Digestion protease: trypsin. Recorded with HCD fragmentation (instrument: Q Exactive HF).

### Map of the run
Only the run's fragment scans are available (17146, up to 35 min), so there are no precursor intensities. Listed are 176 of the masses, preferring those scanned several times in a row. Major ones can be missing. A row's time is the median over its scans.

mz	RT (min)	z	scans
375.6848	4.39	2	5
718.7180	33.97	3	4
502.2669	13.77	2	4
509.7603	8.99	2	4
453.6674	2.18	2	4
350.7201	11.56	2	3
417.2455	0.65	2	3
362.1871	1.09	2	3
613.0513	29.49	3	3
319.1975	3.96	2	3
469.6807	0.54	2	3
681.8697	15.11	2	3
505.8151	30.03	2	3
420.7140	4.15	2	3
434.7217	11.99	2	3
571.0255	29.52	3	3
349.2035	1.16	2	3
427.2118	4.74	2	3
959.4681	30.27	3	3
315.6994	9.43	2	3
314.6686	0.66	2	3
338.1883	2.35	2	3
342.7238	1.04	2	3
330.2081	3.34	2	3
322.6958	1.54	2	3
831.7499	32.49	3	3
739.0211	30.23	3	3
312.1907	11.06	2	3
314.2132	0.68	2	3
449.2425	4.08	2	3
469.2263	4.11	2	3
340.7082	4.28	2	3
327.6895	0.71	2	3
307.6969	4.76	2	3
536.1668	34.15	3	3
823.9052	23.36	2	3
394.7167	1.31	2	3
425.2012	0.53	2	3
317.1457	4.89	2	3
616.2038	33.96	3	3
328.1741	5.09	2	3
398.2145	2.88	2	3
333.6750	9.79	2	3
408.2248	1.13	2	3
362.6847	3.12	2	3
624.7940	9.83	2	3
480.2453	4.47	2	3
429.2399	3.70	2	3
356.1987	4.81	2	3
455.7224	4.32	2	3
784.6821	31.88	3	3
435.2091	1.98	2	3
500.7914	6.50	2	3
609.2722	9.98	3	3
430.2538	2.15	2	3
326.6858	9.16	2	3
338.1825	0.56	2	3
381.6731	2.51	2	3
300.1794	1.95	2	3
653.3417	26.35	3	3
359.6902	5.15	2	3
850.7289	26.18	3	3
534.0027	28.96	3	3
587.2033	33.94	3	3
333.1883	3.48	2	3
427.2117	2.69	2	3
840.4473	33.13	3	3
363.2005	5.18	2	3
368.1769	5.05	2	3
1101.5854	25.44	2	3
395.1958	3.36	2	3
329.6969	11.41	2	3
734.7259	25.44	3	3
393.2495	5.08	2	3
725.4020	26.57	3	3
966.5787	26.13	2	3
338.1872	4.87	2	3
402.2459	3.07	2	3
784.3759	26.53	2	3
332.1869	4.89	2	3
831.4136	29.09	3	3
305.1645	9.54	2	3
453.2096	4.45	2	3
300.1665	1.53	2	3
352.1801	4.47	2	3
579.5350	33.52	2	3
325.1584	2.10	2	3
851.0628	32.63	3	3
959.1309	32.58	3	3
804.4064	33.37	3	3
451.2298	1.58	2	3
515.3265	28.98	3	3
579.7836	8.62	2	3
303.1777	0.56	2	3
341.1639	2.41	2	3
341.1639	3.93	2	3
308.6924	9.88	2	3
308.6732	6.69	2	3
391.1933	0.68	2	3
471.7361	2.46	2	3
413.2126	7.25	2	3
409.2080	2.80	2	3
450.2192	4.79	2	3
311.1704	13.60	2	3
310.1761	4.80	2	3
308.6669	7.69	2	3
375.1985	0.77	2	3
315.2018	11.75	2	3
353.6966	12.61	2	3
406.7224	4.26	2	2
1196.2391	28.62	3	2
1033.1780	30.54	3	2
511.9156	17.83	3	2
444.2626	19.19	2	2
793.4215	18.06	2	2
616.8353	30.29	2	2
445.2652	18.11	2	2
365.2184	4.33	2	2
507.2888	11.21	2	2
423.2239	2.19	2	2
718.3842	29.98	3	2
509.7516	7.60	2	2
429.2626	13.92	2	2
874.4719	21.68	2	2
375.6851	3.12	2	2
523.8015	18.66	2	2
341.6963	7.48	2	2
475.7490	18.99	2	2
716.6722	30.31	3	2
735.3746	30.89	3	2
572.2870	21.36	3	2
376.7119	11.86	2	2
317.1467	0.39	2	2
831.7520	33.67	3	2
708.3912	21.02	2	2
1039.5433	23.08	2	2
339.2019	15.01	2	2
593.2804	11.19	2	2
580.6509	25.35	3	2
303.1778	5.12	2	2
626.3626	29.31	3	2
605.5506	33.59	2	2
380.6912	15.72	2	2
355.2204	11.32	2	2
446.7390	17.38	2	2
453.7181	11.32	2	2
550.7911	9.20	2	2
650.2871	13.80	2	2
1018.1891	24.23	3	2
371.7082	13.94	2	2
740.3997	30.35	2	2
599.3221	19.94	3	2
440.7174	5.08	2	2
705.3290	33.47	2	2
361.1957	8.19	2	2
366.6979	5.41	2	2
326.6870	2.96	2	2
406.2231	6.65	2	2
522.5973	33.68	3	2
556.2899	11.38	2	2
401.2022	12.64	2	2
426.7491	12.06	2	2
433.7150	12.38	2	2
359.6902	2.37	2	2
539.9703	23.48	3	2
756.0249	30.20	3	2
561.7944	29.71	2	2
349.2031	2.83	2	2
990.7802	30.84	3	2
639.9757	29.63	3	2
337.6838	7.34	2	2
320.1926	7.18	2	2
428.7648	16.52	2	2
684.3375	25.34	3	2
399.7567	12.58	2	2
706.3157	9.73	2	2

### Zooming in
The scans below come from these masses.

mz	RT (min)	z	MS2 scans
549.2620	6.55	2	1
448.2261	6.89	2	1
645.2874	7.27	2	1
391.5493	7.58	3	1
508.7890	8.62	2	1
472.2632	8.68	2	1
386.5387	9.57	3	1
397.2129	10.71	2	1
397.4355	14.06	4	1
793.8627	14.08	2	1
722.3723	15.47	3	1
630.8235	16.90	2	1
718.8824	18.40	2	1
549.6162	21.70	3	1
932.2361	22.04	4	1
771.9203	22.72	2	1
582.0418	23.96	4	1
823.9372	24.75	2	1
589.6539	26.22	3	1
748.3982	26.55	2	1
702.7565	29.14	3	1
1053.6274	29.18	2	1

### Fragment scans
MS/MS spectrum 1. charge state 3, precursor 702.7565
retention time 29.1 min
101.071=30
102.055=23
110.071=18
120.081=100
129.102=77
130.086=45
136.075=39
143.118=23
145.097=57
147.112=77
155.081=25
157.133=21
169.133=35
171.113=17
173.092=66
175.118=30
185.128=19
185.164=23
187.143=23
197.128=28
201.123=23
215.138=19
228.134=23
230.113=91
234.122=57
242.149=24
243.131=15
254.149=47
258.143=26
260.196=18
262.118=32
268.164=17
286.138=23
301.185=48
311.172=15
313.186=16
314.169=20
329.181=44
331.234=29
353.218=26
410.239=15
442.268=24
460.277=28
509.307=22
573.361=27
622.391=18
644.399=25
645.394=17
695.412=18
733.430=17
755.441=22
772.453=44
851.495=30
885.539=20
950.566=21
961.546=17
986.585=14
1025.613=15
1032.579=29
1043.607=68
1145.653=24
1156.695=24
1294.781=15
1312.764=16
Shortlist:
1. TAGVLGPVVGVIGTLQALEAIK | 0.99
Fragment assignments:
101.07: imm(Q)
102.06: imm(E)
129.10: y1-H2O
130.09: y1-NH3
143.12: internal LG-CO
145.10: a2
147.11: y1
155.08: b2-H2O
157.13: internal AL-CO
169.13: internal PV-CO
171.11: internal LG
173.09: b2
185.13: internal AL
187.14: internal TL-CO
197.13: internal PV
215.14: internal TL
228.13: internal AGV
230.11: b3
242.15: internal LQ
254.15: internal GPV
260.20: y2
268.16: internal LGP
301.19: a4
311.17: b4-H2O
313.19: internal LQA
314.17: internal ALE
329.18: b4
331.23: y3
353.22: internal GPVV
442.27: b5
460.28: y4
573.36: y5
644.40: y6
645.39: y20^3
695.41: b8
772.45: y7
851.50: b10
885.54: y8
950.57: b11
986.59: y9
1043.61: y10
1156.70: y11
1294.78: y13-H2O

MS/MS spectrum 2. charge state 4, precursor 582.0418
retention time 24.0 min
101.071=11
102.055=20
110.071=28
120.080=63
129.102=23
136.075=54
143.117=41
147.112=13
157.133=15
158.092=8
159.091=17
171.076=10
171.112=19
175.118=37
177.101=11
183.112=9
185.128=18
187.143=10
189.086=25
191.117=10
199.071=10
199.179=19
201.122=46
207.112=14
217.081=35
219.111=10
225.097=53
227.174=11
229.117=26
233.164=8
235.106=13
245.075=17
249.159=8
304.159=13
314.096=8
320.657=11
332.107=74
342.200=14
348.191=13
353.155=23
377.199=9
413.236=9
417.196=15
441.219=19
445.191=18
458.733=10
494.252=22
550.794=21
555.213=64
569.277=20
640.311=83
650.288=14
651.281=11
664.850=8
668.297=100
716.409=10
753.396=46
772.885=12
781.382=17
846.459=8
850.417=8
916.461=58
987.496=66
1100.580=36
Shortlist:
1. SHQSDLISEDILAYLAQHER | 0.99
Fragment assignments:
101.07: imm(Q)
102.06: imm(E)
110.07: imm(H)
136.08: imm(Y)
157.13: internal LA-CO
158.09: y1-NH3
175.12: y1
183.11: internal IS-H2O
185.13: internal LA
189.09: internal SE-CO
199.07: internal SE-H2O
199.18: internal LI-CO
201.12: internal IS
207.11: internal AY-CO
217.08: internal SE
225.10: b2
227.17: internal LI
229.12: internal DL
235.11: internal AY
245.08: internal ED
304.16: y2
314.10: internal SED-H2O
320.66: y5^2
332.11: internal SED
342.20: internal DLI
348.19: internal LAY
353.16: b3
377.20: y6^2
413.24: internal DILA
441.22: y3
445.19: internal ISED
458.73: y7^2
494.25: y8^2
550.79: y9^2
555.21: b5
569.28: y4
640.31: y5
650.29: b6-H2O
664.85: y11^2
668.30: b6
753.40: y6
772.89: y13^2
781.38: b7
916.46: y7
987.50: y8
1100.58: y9

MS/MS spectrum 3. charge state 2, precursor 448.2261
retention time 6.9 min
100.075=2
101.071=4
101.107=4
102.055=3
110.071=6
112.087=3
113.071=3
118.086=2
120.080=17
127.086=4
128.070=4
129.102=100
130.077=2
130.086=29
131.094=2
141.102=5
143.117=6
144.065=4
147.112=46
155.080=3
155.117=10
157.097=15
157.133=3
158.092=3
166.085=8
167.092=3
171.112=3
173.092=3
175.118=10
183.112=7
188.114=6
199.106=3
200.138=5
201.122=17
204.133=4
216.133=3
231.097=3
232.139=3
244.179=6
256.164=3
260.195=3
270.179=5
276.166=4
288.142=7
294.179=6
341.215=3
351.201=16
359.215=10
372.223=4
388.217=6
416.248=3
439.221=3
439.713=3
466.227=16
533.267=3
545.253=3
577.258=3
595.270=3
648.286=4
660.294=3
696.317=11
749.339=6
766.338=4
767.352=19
Shortlist:
1. KATEN[+0.9840]GFK | 0.90
Fragment assignments:
101.11: a1
102.06: imm(E)
120.08: imm(F)
129.10: y1-H2O
130.09: y1-NH3
147.11: y1
183.11: b2-NH3
200.14: b2
276.17: y2-H2O
294.18: y2
351.20: y3
439.22: precursor-H2O^2
439.71: precursor-NH3^2
466.23: y4
545.25: b5
577.26: y5-H2O
595.27: y5
696.32: y6
749.34: b7
767.35: y7

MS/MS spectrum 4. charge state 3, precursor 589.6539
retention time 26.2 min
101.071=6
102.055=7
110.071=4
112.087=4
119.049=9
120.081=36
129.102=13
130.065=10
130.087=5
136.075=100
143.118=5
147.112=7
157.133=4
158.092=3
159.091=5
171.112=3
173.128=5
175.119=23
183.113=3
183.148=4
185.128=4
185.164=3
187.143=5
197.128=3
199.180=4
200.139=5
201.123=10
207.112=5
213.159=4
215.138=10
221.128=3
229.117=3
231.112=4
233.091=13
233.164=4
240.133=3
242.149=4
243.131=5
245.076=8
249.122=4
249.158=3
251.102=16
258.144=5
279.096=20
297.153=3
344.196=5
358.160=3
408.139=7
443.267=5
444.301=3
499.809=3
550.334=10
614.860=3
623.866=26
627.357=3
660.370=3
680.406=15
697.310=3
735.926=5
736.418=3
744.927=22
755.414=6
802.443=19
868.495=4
Shortlist:
1. YDELFTLIQAELRR | 0.99
Fragment assignments:
101.07: imm(Q)
102.06: imm(E)
112.09: imm(R-NH3)
120.08: imm(F)
136.08: imm(Y)
158.09: y1-NH3
175.12: y1
187.14: internal TL-CO
197.13: internal TL-H2O
215.14: internal TL
221.13: internal FT-CO
231.11: internal FT-H2O
242.15: internal IQ
243.13: internal EL
245.08: internal DE
249.12: internal FT
251.10: a2
279.10: b2
358.16: internal DEL
408.14: b3
443.27: y7^2
444.30: y3
499.81: y8^2
550.33: y9^2
614.86: y10-H2O^2
623.87: y10^2
627.36: y5-NH3
680.41: y11^2
735.93: y12-H2O^2
736.42: y12-NH3^2
744.93: y12^2
755.41: y6-NH3
802.44: y13^2
868.50: y7-NH3

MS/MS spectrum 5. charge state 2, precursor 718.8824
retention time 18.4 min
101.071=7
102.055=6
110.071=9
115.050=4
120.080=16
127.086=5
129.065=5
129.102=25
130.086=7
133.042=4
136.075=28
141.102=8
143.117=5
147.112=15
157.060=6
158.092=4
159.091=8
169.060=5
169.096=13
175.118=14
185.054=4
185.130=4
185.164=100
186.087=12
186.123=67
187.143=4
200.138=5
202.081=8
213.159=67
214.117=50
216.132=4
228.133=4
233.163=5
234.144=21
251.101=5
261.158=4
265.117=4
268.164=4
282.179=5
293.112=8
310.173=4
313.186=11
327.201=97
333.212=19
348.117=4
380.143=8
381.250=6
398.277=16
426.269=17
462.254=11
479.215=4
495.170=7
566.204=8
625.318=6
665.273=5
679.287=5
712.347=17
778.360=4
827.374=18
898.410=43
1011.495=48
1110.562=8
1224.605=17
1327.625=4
Shortlist:
1. LVNVLADSYEVSK | 0.99
Fragment assignments:
102.06: imm(E)
129.10: y1-H2O
130.09: y1-NH3
136.08: imm(Y)
147.11: y1
185.16: a2
186.12: internal VN-CO
213.16: b2
214.12: internal VN
216.13: y2-H2O
234.14: y2
251.10: internal SY
265.12: internal YE-CO
293.11: internal YE
310.17: b3-NH3
313.19: internal VNV
327.20: b3
333.21: y3
380.14: internal SYE
398.28: a4
426.27: b4
462.25: y4
479.22: internal SYEV
495.17: internal DSYE
625.32: y5
712.35: y6
827.37: y7
898.41: y8
1011.50: y9
1110.56: y10
1224.61: y11

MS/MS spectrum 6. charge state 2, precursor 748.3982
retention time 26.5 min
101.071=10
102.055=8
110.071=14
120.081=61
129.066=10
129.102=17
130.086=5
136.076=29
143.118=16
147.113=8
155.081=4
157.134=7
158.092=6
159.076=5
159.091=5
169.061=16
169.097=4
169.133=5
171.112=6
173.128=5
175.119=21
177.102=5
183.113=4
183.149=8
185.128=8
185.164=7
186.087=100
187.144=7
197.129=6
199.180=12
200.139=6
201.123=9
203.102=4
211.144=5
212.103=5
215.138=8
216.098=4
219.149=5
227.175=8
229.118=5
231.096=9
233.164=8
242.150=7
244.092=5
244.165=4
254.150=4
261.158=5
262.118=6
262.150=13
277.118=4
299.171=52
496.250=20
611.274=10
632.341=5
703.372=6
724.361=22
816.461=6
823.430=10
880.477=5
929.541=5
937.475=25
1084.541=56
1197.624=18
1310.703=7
Shortlist:
1. GQLIFNVIDSFSR | 0.99
Fragment assignments:
101.07: imm(Q)
120.08: imm(F)
158.09: a2
169.06: b2-NH3
175.12: y1
186.09: b2
199.18: internal LI-CO
201.12: internal ID-CO
227.18: internal LI
229.12: internal ID
233.16: internal IF-CO
242.15: internal QL
261.16: internal IF
262.12: internal FN
262.15: y2
299.17: b3
496.25: y4
611.27: y5
724.36: y6
823.43: y7
937.48: y8
1084.54: y9
1197.62: y10
1310.70: y11

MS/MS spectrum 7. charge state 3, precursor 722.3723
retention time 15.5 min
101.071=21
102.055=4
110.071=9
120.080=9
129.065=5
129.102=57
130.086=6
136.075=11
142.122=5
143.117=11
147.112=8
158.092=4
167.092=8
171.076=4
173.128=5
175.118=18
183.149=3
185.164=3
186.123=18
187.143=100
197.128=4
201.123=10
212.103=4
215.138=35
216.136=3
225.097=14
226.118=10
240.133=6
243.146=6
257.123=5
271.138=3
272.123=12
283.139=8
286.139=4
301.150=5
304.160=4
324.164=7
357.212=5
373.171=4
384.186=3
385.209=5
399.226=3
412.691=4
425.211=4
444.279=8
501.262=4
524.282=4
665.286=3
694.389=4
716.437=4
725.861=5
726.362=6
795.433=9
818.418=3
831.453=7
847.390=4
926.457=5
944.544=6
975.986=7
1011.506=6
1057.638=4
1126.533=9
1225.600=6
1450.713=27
Shortlist:
1. TIVTDGKPQVDTDTGLVSYR | 0.99
Fragment assignments:
101.07: imm(Q)
136.08: imm(Y)
158.09: y1-NH3
173.13: internal VT-CO
175.12: y1
186.12: internal GK
187.14: a2
197.13: b2-H2O
201.12: internal VT
215.14: b2
226.12: internal PQ
301.15: internal DGK
357.21: internal GLVS
373.17: internal VTDG
425.21: y3
524.28: y4
694.39: y6
725.86: y13^2
726.36: y13^2 iso1
795.43: y7
818.42: y15^2
926.46: y17^2
975.99: y18^2
1011.51: y9
1126.53: y10
1225.60: y11
1450.71: y13

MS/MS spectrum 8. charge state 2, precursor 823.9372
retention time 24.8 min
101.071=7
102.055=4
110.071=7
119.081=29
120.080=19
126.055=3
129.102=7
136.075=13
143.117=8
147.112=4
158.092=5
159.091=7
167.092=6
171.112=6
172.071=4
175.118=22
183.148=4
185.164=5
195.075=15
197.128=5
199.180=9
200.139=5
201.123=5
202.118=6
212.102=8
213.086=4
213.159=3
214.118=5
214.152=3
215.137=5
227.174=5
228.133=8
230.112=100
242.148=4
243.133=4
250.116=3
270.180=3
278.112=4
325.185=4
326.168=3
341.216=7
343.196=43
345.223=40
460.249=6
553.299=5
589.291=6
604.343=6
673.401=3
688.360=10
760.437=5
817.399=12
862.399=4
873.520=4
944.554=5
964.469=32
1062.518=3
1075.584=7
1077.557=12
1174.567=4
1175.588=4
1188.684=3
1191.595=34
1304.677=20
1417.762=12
Shortlist:
1. TQLINLFEVEDGIR | 0.99
Fragment assignments:
101.07: imm(Q)
102.06: imm(E)
120.08: imm(F)
143.12: internal GI-CO
158.09: y1-NH3
171.11: internal GI
175.12: y1
199.18: internal LI-CO
200.14: internal IN-CO
202.12: a2
212.10: b2-H2O
213.09: b2-NH3
214.15: internal QL-CO
227.17: internal LI
228.13: internal IN
230.11: b2
242.15: internal QL
325.19: b3-H2O
326.17: b3-NH3
341.22: internal LIN
343.20: b3
345.22: y3
460.25: y4
553.30: b5-NH3
589.29: y5
688.36: y6
817.40: y7
964.47: y8
1077.56: y9
1174.57: y10-NH3
1191.60: y10
1304.68: y11
1417.76: y12

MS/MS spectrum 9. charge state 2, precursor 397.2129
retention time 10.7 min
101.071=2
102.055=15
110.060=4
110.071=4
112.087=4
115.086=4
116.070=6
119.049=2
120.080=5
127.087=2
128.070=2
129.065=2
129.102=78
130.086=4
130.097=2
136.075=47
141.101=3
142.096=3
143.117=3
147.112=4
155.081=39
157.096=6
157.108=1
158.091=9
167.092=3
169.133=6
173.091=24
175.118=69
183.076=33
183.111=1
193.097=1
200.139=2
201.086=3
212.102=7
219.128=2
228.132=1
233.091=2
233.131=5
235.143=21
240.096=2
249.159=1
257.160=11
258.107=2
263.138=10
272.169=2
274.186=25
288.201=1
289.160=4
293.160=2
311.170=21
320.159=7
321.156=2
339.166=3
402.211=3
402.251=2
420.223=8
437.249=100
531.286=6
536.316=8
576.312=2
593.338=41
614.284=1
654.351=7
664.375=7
Shortlist:
1. EAGVYVR | 0.99
Fragment assignments:
101.07: internal AG-CO
102.06: a1
112.09: imm(R-NH3)
129.07: internal AG
129.10: internal GV-CO
136.08: imm(Y)
157.10: internal GV
157.11: y1-H2O
158.09: y1-NH3
173.09: a2
175.12: y1
183.08: b2-H2O
201.09: b2
228.13: internal AGV
235.14: internal VY-CO
240.10: b3-H2O
257.16: y2-NH3
258.11: b3
263.14: internal VY
274.19: y2
320.16: internal GVY
339.17: b4-H2O
420.22: y3-NH3
437.25: y3
536.32: y4
576.31: y5-NH3
593.34: y5
664.38: y6

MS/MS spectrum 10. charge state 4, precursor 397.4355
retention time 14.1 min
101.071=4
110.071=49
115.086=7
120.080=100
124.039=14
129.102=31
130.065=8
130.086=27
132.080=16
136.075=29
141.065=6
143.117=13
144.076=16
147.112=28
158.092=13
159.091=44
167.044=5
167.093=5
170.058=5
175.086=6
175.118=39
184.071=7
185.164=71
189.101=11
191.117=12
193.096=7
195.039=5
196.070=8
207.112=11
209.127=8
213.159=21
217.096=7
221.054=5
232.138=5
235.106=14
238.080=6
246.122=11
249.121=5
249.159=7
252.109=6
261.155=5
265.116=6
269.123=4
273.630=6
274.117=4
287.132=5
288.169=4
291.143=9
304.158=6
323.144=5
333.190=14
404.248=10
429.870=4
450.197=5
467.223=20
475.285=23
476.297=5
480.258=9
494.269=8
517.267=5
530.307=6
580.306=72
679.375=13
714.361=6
Shortlist:
1. NNAGGHANHSFFWK | 0.90
Fragment assignments:
110.07: imm(H)
120.08: imm(F)
129.10: y1-H2O
130.09: y1-NH3
147.11: y1
159.09: imm(W)
252.11: internal GGH
323.14: internal HAN
333.19: y2
429.87: y11^3
480.26: y3
714.36: y5

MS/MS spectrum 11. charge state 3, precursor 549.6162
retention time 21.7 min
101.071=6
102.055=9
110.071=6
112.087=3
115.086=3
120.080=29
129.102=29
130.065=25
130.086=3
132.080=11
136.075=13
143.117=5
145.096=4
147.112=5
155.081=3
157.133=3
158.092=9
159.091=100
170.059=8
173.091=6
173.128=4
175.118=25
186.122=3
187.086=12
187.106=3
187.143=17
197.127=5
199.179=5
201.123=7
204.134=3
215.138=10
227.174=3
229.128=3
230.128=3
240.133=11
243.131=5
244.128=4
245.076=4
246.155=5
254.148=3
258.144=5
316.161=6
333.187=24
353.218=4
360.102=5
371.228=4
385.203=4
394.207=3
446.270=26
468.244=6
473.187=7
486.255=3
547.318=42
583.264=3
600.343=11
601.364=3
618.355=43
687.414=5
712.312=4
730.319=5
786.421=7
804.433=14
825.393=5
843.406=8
Shortlist:
1. EKLDDELWATLSAR | 0.99
Fragment assignments:
102.06: a1
112.09: imm(R-NH3)
145.10: internal AT-CO
155.08: internal AT-H2O
158.09: y1-NH3
159.09: imm(W)
173.09: internal AT
173.13: internal LS-CO
175.12: y1
187.14: internal TL-CO
197.13: internal TL-H2O
201.12: internal LS
215.14: internal TL
229.13: y2-NH3
240.13: b2-H2O
243.13: internal EL
245.08: internal DE
246.16: y2
258.14: b2
316.16: y3-NH3
333.19: y3
353.22: b3-H2O
360.10: internal DDE
371.23: b3
394.21: y7-NH3^2
446.27: y4
468.24: b4-H2O
473.19: internal LDDE
486.26: b4
547.32: y5
600.34: y6-H2O
618.36: y6
712.31: b6-H2O
730.32: b6
786.42: y7-H2O
804.43: y7
825.39: b7-H2O
843.41: b7

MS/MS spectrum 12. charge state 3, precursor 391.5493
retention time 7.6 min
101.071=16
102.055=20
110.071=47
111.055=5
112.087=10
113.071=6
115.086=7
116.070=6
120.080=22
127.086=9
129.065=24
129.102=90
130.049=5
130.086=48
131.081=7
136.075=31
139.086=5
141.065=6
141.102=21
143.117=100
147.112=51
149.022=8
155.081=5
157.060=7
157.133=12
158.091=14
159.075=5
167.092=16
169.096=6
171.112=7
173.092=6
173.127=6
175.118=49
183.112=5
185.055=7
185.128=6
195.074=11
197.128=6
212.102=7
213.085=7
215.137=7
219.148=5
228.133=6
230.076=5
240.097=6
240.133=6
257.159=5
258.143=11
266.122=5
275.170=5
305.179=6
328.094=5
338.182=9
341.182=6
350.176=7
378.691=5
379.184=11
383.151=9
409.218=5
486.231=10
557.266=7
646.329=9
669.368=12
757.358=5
Shortlist:
1. REAEAAELKR | 0.90
Fragment assignments:
102.06: imm(E)
112.09: imm(R-NH3)
158.09: y1-NH3
175.12: y1
379.18: b7^2
486.23: b4
557.27: b5
757.36: b7

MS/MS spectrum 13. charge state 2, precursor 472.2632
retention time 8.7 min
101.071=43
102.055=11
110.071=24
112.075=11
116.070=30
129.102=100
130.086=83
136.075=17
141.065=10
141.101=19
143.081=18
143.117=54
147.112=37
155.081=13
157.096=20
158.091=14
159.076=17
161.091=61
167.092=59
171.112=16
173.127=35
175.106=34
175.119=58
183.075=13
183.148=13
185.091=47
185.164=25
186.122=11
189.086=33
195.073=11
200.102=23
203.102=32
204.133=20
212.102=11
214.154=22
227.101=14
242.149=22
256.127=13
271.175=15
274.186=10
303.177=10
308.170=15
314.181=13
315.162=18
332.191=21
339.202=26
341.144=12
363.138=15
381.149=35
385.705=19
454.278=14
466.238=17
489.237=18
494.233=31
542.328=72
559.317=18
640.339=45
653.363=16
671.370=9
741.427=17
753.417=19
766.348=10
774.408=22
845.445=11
Shortlist:
1. TTAQPLQGK | 0.99
Fragment assignments:
101.07: imm(Q)
129.10: y1-H2O
130.09: y1-NH3
147.11: y1
175.11: a2
185.09: b2-H2O
186.12: y2-H2O
203.10: b2
204.13: y2
256.13: b3-H2O
314.18: y3-H2O
315.16: y3-NH3
332.19: y3
339.20: internal QPL
542.33: y5
653.36: y6-NH3
741.43: y7

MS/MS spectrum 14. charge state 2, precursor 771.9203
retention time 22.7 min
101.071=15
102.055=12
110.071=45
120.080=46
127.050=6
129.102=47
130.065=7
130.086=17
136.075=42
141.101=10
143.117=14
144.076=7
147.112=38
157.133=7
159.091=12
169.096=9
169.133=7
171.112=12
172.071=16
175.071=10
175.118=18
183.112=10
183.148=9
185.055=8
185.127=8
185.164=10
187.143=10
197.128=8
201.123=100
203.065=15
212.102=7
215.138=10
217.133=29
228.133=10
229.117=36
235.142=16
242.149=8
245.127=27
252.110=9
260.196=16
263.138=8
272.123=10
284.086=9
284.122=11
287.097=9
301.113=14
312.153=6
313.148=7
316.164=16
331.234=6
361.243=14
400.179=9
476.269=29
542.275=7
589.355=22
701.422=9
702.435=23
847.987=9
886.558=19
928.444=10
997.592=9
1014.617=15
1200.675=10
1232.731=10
Shortlist:
1. DLNGEQLALIDTIK | 0.99
Fragment assignments:
101.07: imm(Q)
102.06: imm(E)
129.10: y1-H2O
130.09: y1-NH3
147.11: y1
201.12: a2
229.12: b2
260.20: y2
301.11: internal NGE
361.24: y3
400.18: b4
476.27: y4
589.36: y5
702.44: y6
886.56: y8
997.59: y9-NH3
1014.62: y9
1200.68: y11

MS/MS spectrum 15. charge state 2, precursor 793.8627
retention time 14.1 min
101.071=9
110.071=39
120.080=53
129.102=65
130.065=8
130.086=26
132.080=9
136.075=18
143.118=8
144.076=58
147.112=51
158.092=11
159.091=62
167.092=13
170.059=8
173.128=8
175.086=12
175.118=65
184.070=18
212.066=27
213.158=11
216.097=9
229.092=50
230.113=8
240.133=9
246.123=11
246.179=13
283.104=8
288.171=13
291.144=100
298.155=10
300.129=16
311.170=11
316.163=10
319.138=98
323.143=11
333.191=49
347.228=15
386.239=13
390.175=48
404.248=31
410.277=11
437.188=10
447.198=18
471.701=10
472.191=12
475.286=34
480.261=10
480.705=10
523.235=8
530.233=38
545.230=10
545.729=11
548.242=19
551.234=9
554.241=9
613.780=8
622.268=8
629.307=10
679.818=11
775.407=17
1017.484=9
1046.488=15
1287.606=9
The same neutral mass as scan 10, at another charge and at about the same time. Recurring here: that scan's y1, y2 and y3.
Shortlist:
1. NNAGGHANHSFFWK | 0.99
Fragment assignments:
110.07: imm(H)
120.08: imm(F)
129.10: y1-H2O
130.09: y1-NH3
147.11: y1
159.09: imm(W)
212.07: b2-NH3
229.09: b2
283.10: b3-NH3
300.13: b3
316.16: y2-NH3
323.14: internal HAN
333.19: y2
437.19: b9^2
471.70: b10-H2O^2
472.19: b10-NH3^2
480.26: y3
480.71: b10^2
523.24: a6
545.23: b11-H2O^2
545.73: b11-NH3^2
551.23: b6
554.24: b11^2
622.27: b7
679.82: y12^2
1287.61: y11

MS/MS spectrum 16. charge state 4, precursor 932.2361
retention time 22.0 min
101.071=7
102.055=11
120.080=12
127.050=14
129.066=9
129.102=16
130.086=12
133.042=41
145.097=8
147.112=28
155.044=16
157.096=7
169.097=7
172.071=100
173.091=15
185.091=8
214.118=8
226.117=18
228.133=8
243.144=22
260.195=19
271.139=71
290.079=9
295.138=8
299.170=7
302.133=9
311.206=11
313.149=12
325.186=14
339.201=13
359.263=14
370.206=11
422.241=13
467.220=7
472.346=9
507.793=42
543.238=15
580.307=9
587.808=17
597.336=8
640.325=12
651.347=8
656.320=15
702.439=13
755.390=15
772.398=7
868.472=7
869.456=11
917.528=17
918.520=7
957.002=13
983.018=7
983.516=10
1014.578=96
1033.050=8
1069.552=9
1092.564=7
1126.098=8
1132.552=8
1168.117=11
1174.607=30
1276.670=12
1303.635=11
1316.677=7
Shortlist:
1. GNVVNLALGFSHPIDHQLPAGITAEC[+57.0215]PSQTEIVLK | 0.90
Fragment assignments:
101.07: imm(Q)
102.06: imm(E)
120.08: imm(F)
129.07: internal AG
129.10: y1-H2O
130.09: y1-NH3
133.04: imm(C(cam))
145.10: internal TA-CO
147.11: y1
155.04: b2-NH3
157.10: internal PS-CO
169.10: internal PA
172.07: b2
173.09: internal TA
185.09: internal PS
214.12: internal NV
226.12: internal PAG
228.13: internal NL
243.14: a3
260.20: y2
271.14: b3
290.08: internal EC[+57.0215]
295.14: internal PSQ-H2O
299.17: internal NLA
302.13: internal TAE
313.15: internal PSQ
339.20: internal QLP
359.26: y3
370.21: b4
467.22: b5-NH3
472.35: y4
507.79: y9^2
543.24: internal PSQTE
580.31: b6-NH3
587.81: y10^2
597.34: b6
651.35: b7-NH3
656.32: internal PSQTEI
702.44: y6
917.53: y8
957.00: b18^2
1014.58: y9
1069.55: b21^2
1126.10: b22^2
1168.12: b23-NH3^2
1174.61: y10
1276.67: b25^2

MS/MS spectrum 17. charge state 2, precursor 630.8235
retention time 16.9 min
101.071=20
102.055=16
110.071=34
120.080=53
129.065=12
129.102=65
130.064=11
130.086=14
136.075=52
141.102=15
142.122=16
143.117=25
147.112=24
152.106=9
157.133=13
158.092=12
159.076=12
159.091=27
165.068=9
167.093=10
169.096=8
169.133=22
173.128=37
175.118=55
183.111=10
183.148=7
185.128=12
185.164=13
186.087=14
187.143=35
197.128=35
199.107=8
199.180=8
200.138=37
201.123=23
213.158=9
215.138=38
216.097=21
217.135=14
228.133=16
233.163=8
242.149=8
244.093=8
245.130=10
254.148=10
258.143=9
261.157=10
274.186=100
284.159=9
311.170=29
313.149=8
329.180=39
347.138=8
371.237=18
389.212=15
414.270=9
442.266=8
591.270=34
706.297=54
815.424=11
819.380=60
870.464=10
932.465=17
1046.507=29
Shortlist:
1. LTNLLDSDDVR | 0.99
Fragment assignments:
158.09: y1-NH3
175.12: y1
187.14: a2
197.13: b2-H2O
200.14: internal NL-CO
215.14: b2
216.10: internal TN
228.13: internal NL
274.19: y2
311.17: b3-H2O
329.18: b3
389.21: y3
414.27: a4
442.27: b4
591.27: y5
706.30: y6
819.38: y7
932.47: y8
1046.51: y9

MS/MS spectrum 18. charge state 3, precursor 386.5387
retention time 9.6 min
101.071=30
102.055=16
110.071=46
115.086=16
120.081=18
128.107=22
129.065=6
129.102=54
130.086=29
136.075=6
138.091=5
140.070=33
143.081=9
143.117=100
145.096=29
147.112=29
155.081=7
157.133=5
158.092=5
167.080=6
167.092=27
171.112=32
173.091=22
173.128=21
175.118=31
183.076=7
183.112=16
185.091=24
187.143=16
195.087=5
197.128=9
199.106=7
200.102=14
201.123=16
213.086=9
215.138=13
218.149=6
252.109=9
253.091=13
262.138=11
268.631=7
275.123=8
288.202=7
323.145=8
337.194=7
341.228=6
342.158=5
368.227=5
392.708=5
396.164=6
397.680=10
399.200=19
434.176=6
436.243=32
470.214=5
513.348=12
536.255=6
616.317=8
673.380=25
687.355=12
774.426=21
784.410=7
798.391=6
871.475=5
Shortlist:
1. VTAAQAGH[+57.0215]FAK | 0.65
2. anything else | 0.35
Fragment assignments:
101.07: imm(Q)
110.07: imm(H)
120.08: imm(F)
129.10: y1-H2O
130.09: y1-NH3
147.11: y1
173.13: a2
183.11: y3^2
201.12: b2
218.15: y2
323.15: internal AGH[+57.0215]
470.21: internal AGH[+57.0215]F
616.32: y5
687.36: y6
798.39: y7-NH3

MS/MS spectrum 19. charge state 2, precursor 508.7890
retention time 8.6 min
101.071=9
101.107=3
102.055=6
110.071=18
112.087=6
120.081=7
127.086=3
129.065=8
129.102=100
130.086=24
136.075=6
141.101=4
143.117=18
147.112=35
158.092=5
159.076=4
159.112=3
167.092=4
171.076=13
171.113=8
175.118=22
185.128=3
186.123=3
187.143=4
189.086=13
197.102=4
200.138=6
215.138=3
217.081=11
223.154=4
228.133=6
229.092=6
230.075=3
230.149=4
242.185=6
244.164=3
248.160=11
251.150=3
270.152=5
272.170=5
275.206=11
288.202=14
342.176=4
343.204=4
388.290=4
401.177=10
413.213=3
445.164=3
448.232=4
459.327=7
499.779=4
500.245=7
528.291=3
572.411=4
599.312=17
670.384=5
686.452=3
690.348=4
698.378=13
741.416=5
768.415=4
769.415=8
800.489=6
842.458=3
Shortlist:
1. TDNNIALKK | 0.99
Fragment assignments:
101.11: imm(K)
129.10: y1-H2O
130.09: y1-NH3
147.11: y1
189.09: a2
217.08: b2
275.21: y2
342.18: internal NNI
388.29: y3
413.21: internal NNIA
445.16: b4
459.33: y4
499.78: precursor-H2O^2
572.41: y5
686.45: y6
800.49: y7

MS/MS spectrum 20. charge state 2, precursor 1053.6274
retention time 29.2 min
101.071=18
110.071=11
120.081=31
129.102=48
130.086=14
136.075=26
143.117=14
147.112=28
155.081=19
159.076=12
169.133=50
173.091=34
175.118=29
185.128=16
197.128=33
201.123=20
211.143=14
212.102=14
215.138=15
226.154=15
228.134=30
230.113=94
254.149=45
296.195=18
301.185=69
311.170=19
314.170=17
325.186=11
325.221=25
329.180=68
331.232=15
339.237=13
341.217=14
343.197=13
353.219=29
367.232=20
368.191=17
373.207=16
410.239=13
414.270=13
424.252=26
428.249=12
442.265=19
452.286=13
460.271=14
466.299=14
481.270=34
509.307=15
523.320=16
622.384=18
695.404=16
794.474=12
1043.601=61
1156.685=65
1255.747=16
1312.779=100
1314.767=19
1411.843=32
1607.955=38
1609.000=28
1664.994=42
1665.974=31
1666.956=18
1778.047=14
Same neutral mass as scan 1, in a different charge state and at about the same time. The peaks in common include that scan's b4, b5, b8, y1, y3, y4, y10 and y11.
Shortlist:
1. TAGVLGPVVGVIGTLQALEAIK | 0.99
Fragment assignments:
101.07: imm(Q)
129.10: y1-H2O
130.09: y1-NH3
147.11: y1
155.08: b2-H2O
159.08: internal GT
169.13: internal PV-CO
173.09: b2
185.13: internal AL
197.13: internal PV
212.10: b3-H2O
215.14: internal TL
228.13: internal AGV
230.11: b3
254.15: internal GPV
296.20: internal PVV
301.19: a4
311.17: b4-H2O
314.17: internal ALE
325.19: internal TLQ-H2O
329.18: b4
331.23: y3
341.22: internal AGVL
343.20: internal TLQ
353.22: internal GPVV
367.23: internal VLGP
414.27: a5
424.25: b5-H2O
442.27: b5
452.29: internal PVVGV
460.27: y4
481.27: b6-H2O
695.40: b8
794.47: b9
1043.60: y10
1156.69: y11
1255.75: y12
1312.78: y13
1411.84: y14
1607.96: y16
1664.99: y17
1778.05: y18

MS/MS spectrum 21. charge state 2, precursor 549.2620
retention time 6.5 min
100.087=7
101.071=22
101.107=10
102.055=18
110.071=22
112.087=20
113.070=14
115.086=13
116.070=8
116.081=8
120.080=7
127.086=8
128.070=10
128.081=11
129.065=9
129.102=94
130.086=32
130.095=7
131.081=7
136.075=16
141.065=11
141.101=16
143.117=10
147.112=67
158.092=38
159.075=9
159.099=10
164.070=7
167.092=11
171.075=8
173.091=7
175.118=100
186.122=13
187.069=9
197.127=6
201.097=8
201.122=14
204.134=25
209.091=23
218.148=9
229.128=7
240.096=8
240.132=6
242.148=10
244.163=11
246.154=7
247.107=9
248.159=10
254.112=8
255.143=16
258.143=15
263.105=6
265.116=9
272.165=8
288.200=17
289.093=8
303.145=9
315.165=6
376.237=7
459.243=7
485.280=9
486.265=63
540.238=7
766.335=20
Shortlist: unidentified

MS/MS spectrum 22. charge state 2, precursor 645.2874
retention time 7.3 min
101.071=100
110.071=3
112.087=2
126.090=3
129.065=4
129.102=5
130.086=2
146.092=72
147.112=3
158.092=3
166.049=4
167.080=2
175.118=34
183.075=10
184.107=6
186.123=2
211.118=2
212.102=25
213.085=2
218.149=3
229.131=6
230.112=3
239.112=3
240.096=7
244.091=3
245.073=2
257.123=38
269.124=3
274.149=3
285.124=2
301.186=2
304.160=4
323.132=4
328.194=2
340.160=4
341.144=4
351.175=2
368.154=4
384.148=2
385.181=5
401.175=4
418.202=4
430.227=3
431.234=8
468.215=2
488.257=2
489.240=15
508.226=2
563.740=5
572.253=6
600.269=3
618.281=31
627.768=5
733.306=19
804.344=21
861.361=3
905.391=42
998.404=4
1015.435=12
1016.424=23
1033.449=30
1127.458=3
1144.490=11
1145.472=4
Shortlist:
1. [+57.0215]-AQQTADEANER | 0.80
2. anything else | 0.20
Fragment assignments:
101.07: a1
112.09: imm(R-NH3)
129.07: b1
158.09: y1-NH3
175.12: y1
212.10: internal QT-H2O
229.13: a2
230.11: internal QT
239.11: b2-H2O
240.10: b2-NH3
244.09: internal NE
245.07: internal DE
257.12: b2
304.16: y2
368.15: b3-NH3
385.18: b3
401.18: y3-NH3
418.20: y3
468.22: b4-H2O
489.24: y4
508.23: y9-H2O^2
572.25: y10-H2O^2
600.27: y5-H2O
618.28: y5
733.31: y6
804.34: y7
905.39: y8
1015.44: y9-H2O
1016.42: y9-NH3
1033.45: y9
1144.49: y10-NH3

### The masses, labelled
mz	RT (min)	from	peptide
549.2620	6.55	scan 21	unlabelled
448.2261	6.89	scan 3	KATEN[+0.9840]GFK
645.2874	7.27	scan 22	[+57.0215]-AQQTADEANER (uncertain)
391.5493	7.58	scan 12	REAEAAELKR
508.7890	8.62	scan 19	TDNNIALKK
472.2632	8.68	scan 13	TTAQPLQGK
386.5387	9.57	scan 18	VTAAQAGH[+57.0215]FAK (uncertain)
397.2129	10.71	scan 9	EAGVYVR
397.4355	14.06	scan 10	NNAGGHANHSFFWK
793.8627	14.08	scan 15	NNAGGHANHSFFWK
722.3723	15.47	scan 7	TIVTDGKPQVDTDTGLVSYR
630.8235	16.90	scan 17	LTNLLDSDDVR
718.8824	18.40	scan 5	LVNVLADSYEVSK
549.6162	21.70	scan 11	EKLDDELWATLSAR
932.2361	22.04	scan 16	GNVVNLALGFSHPIDHQLPAGITAEC[+57.0215]PSQTEIVLK
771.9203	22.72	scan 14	DLNGEQLALIDTIK
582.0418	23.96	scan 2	SHQSDLISEDILAYLAQHER
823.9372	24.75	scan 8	TQLINLFEVEDGIR
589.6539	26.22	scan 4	YDELFTLIQAELRR
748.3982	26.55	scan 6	GQLIFNVIDSFSR
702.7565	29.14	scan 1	TAGVLGPVVGVIGTLQALEAIK
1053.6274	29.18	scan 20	TAGVLGPVVGVIGTLQALEAIK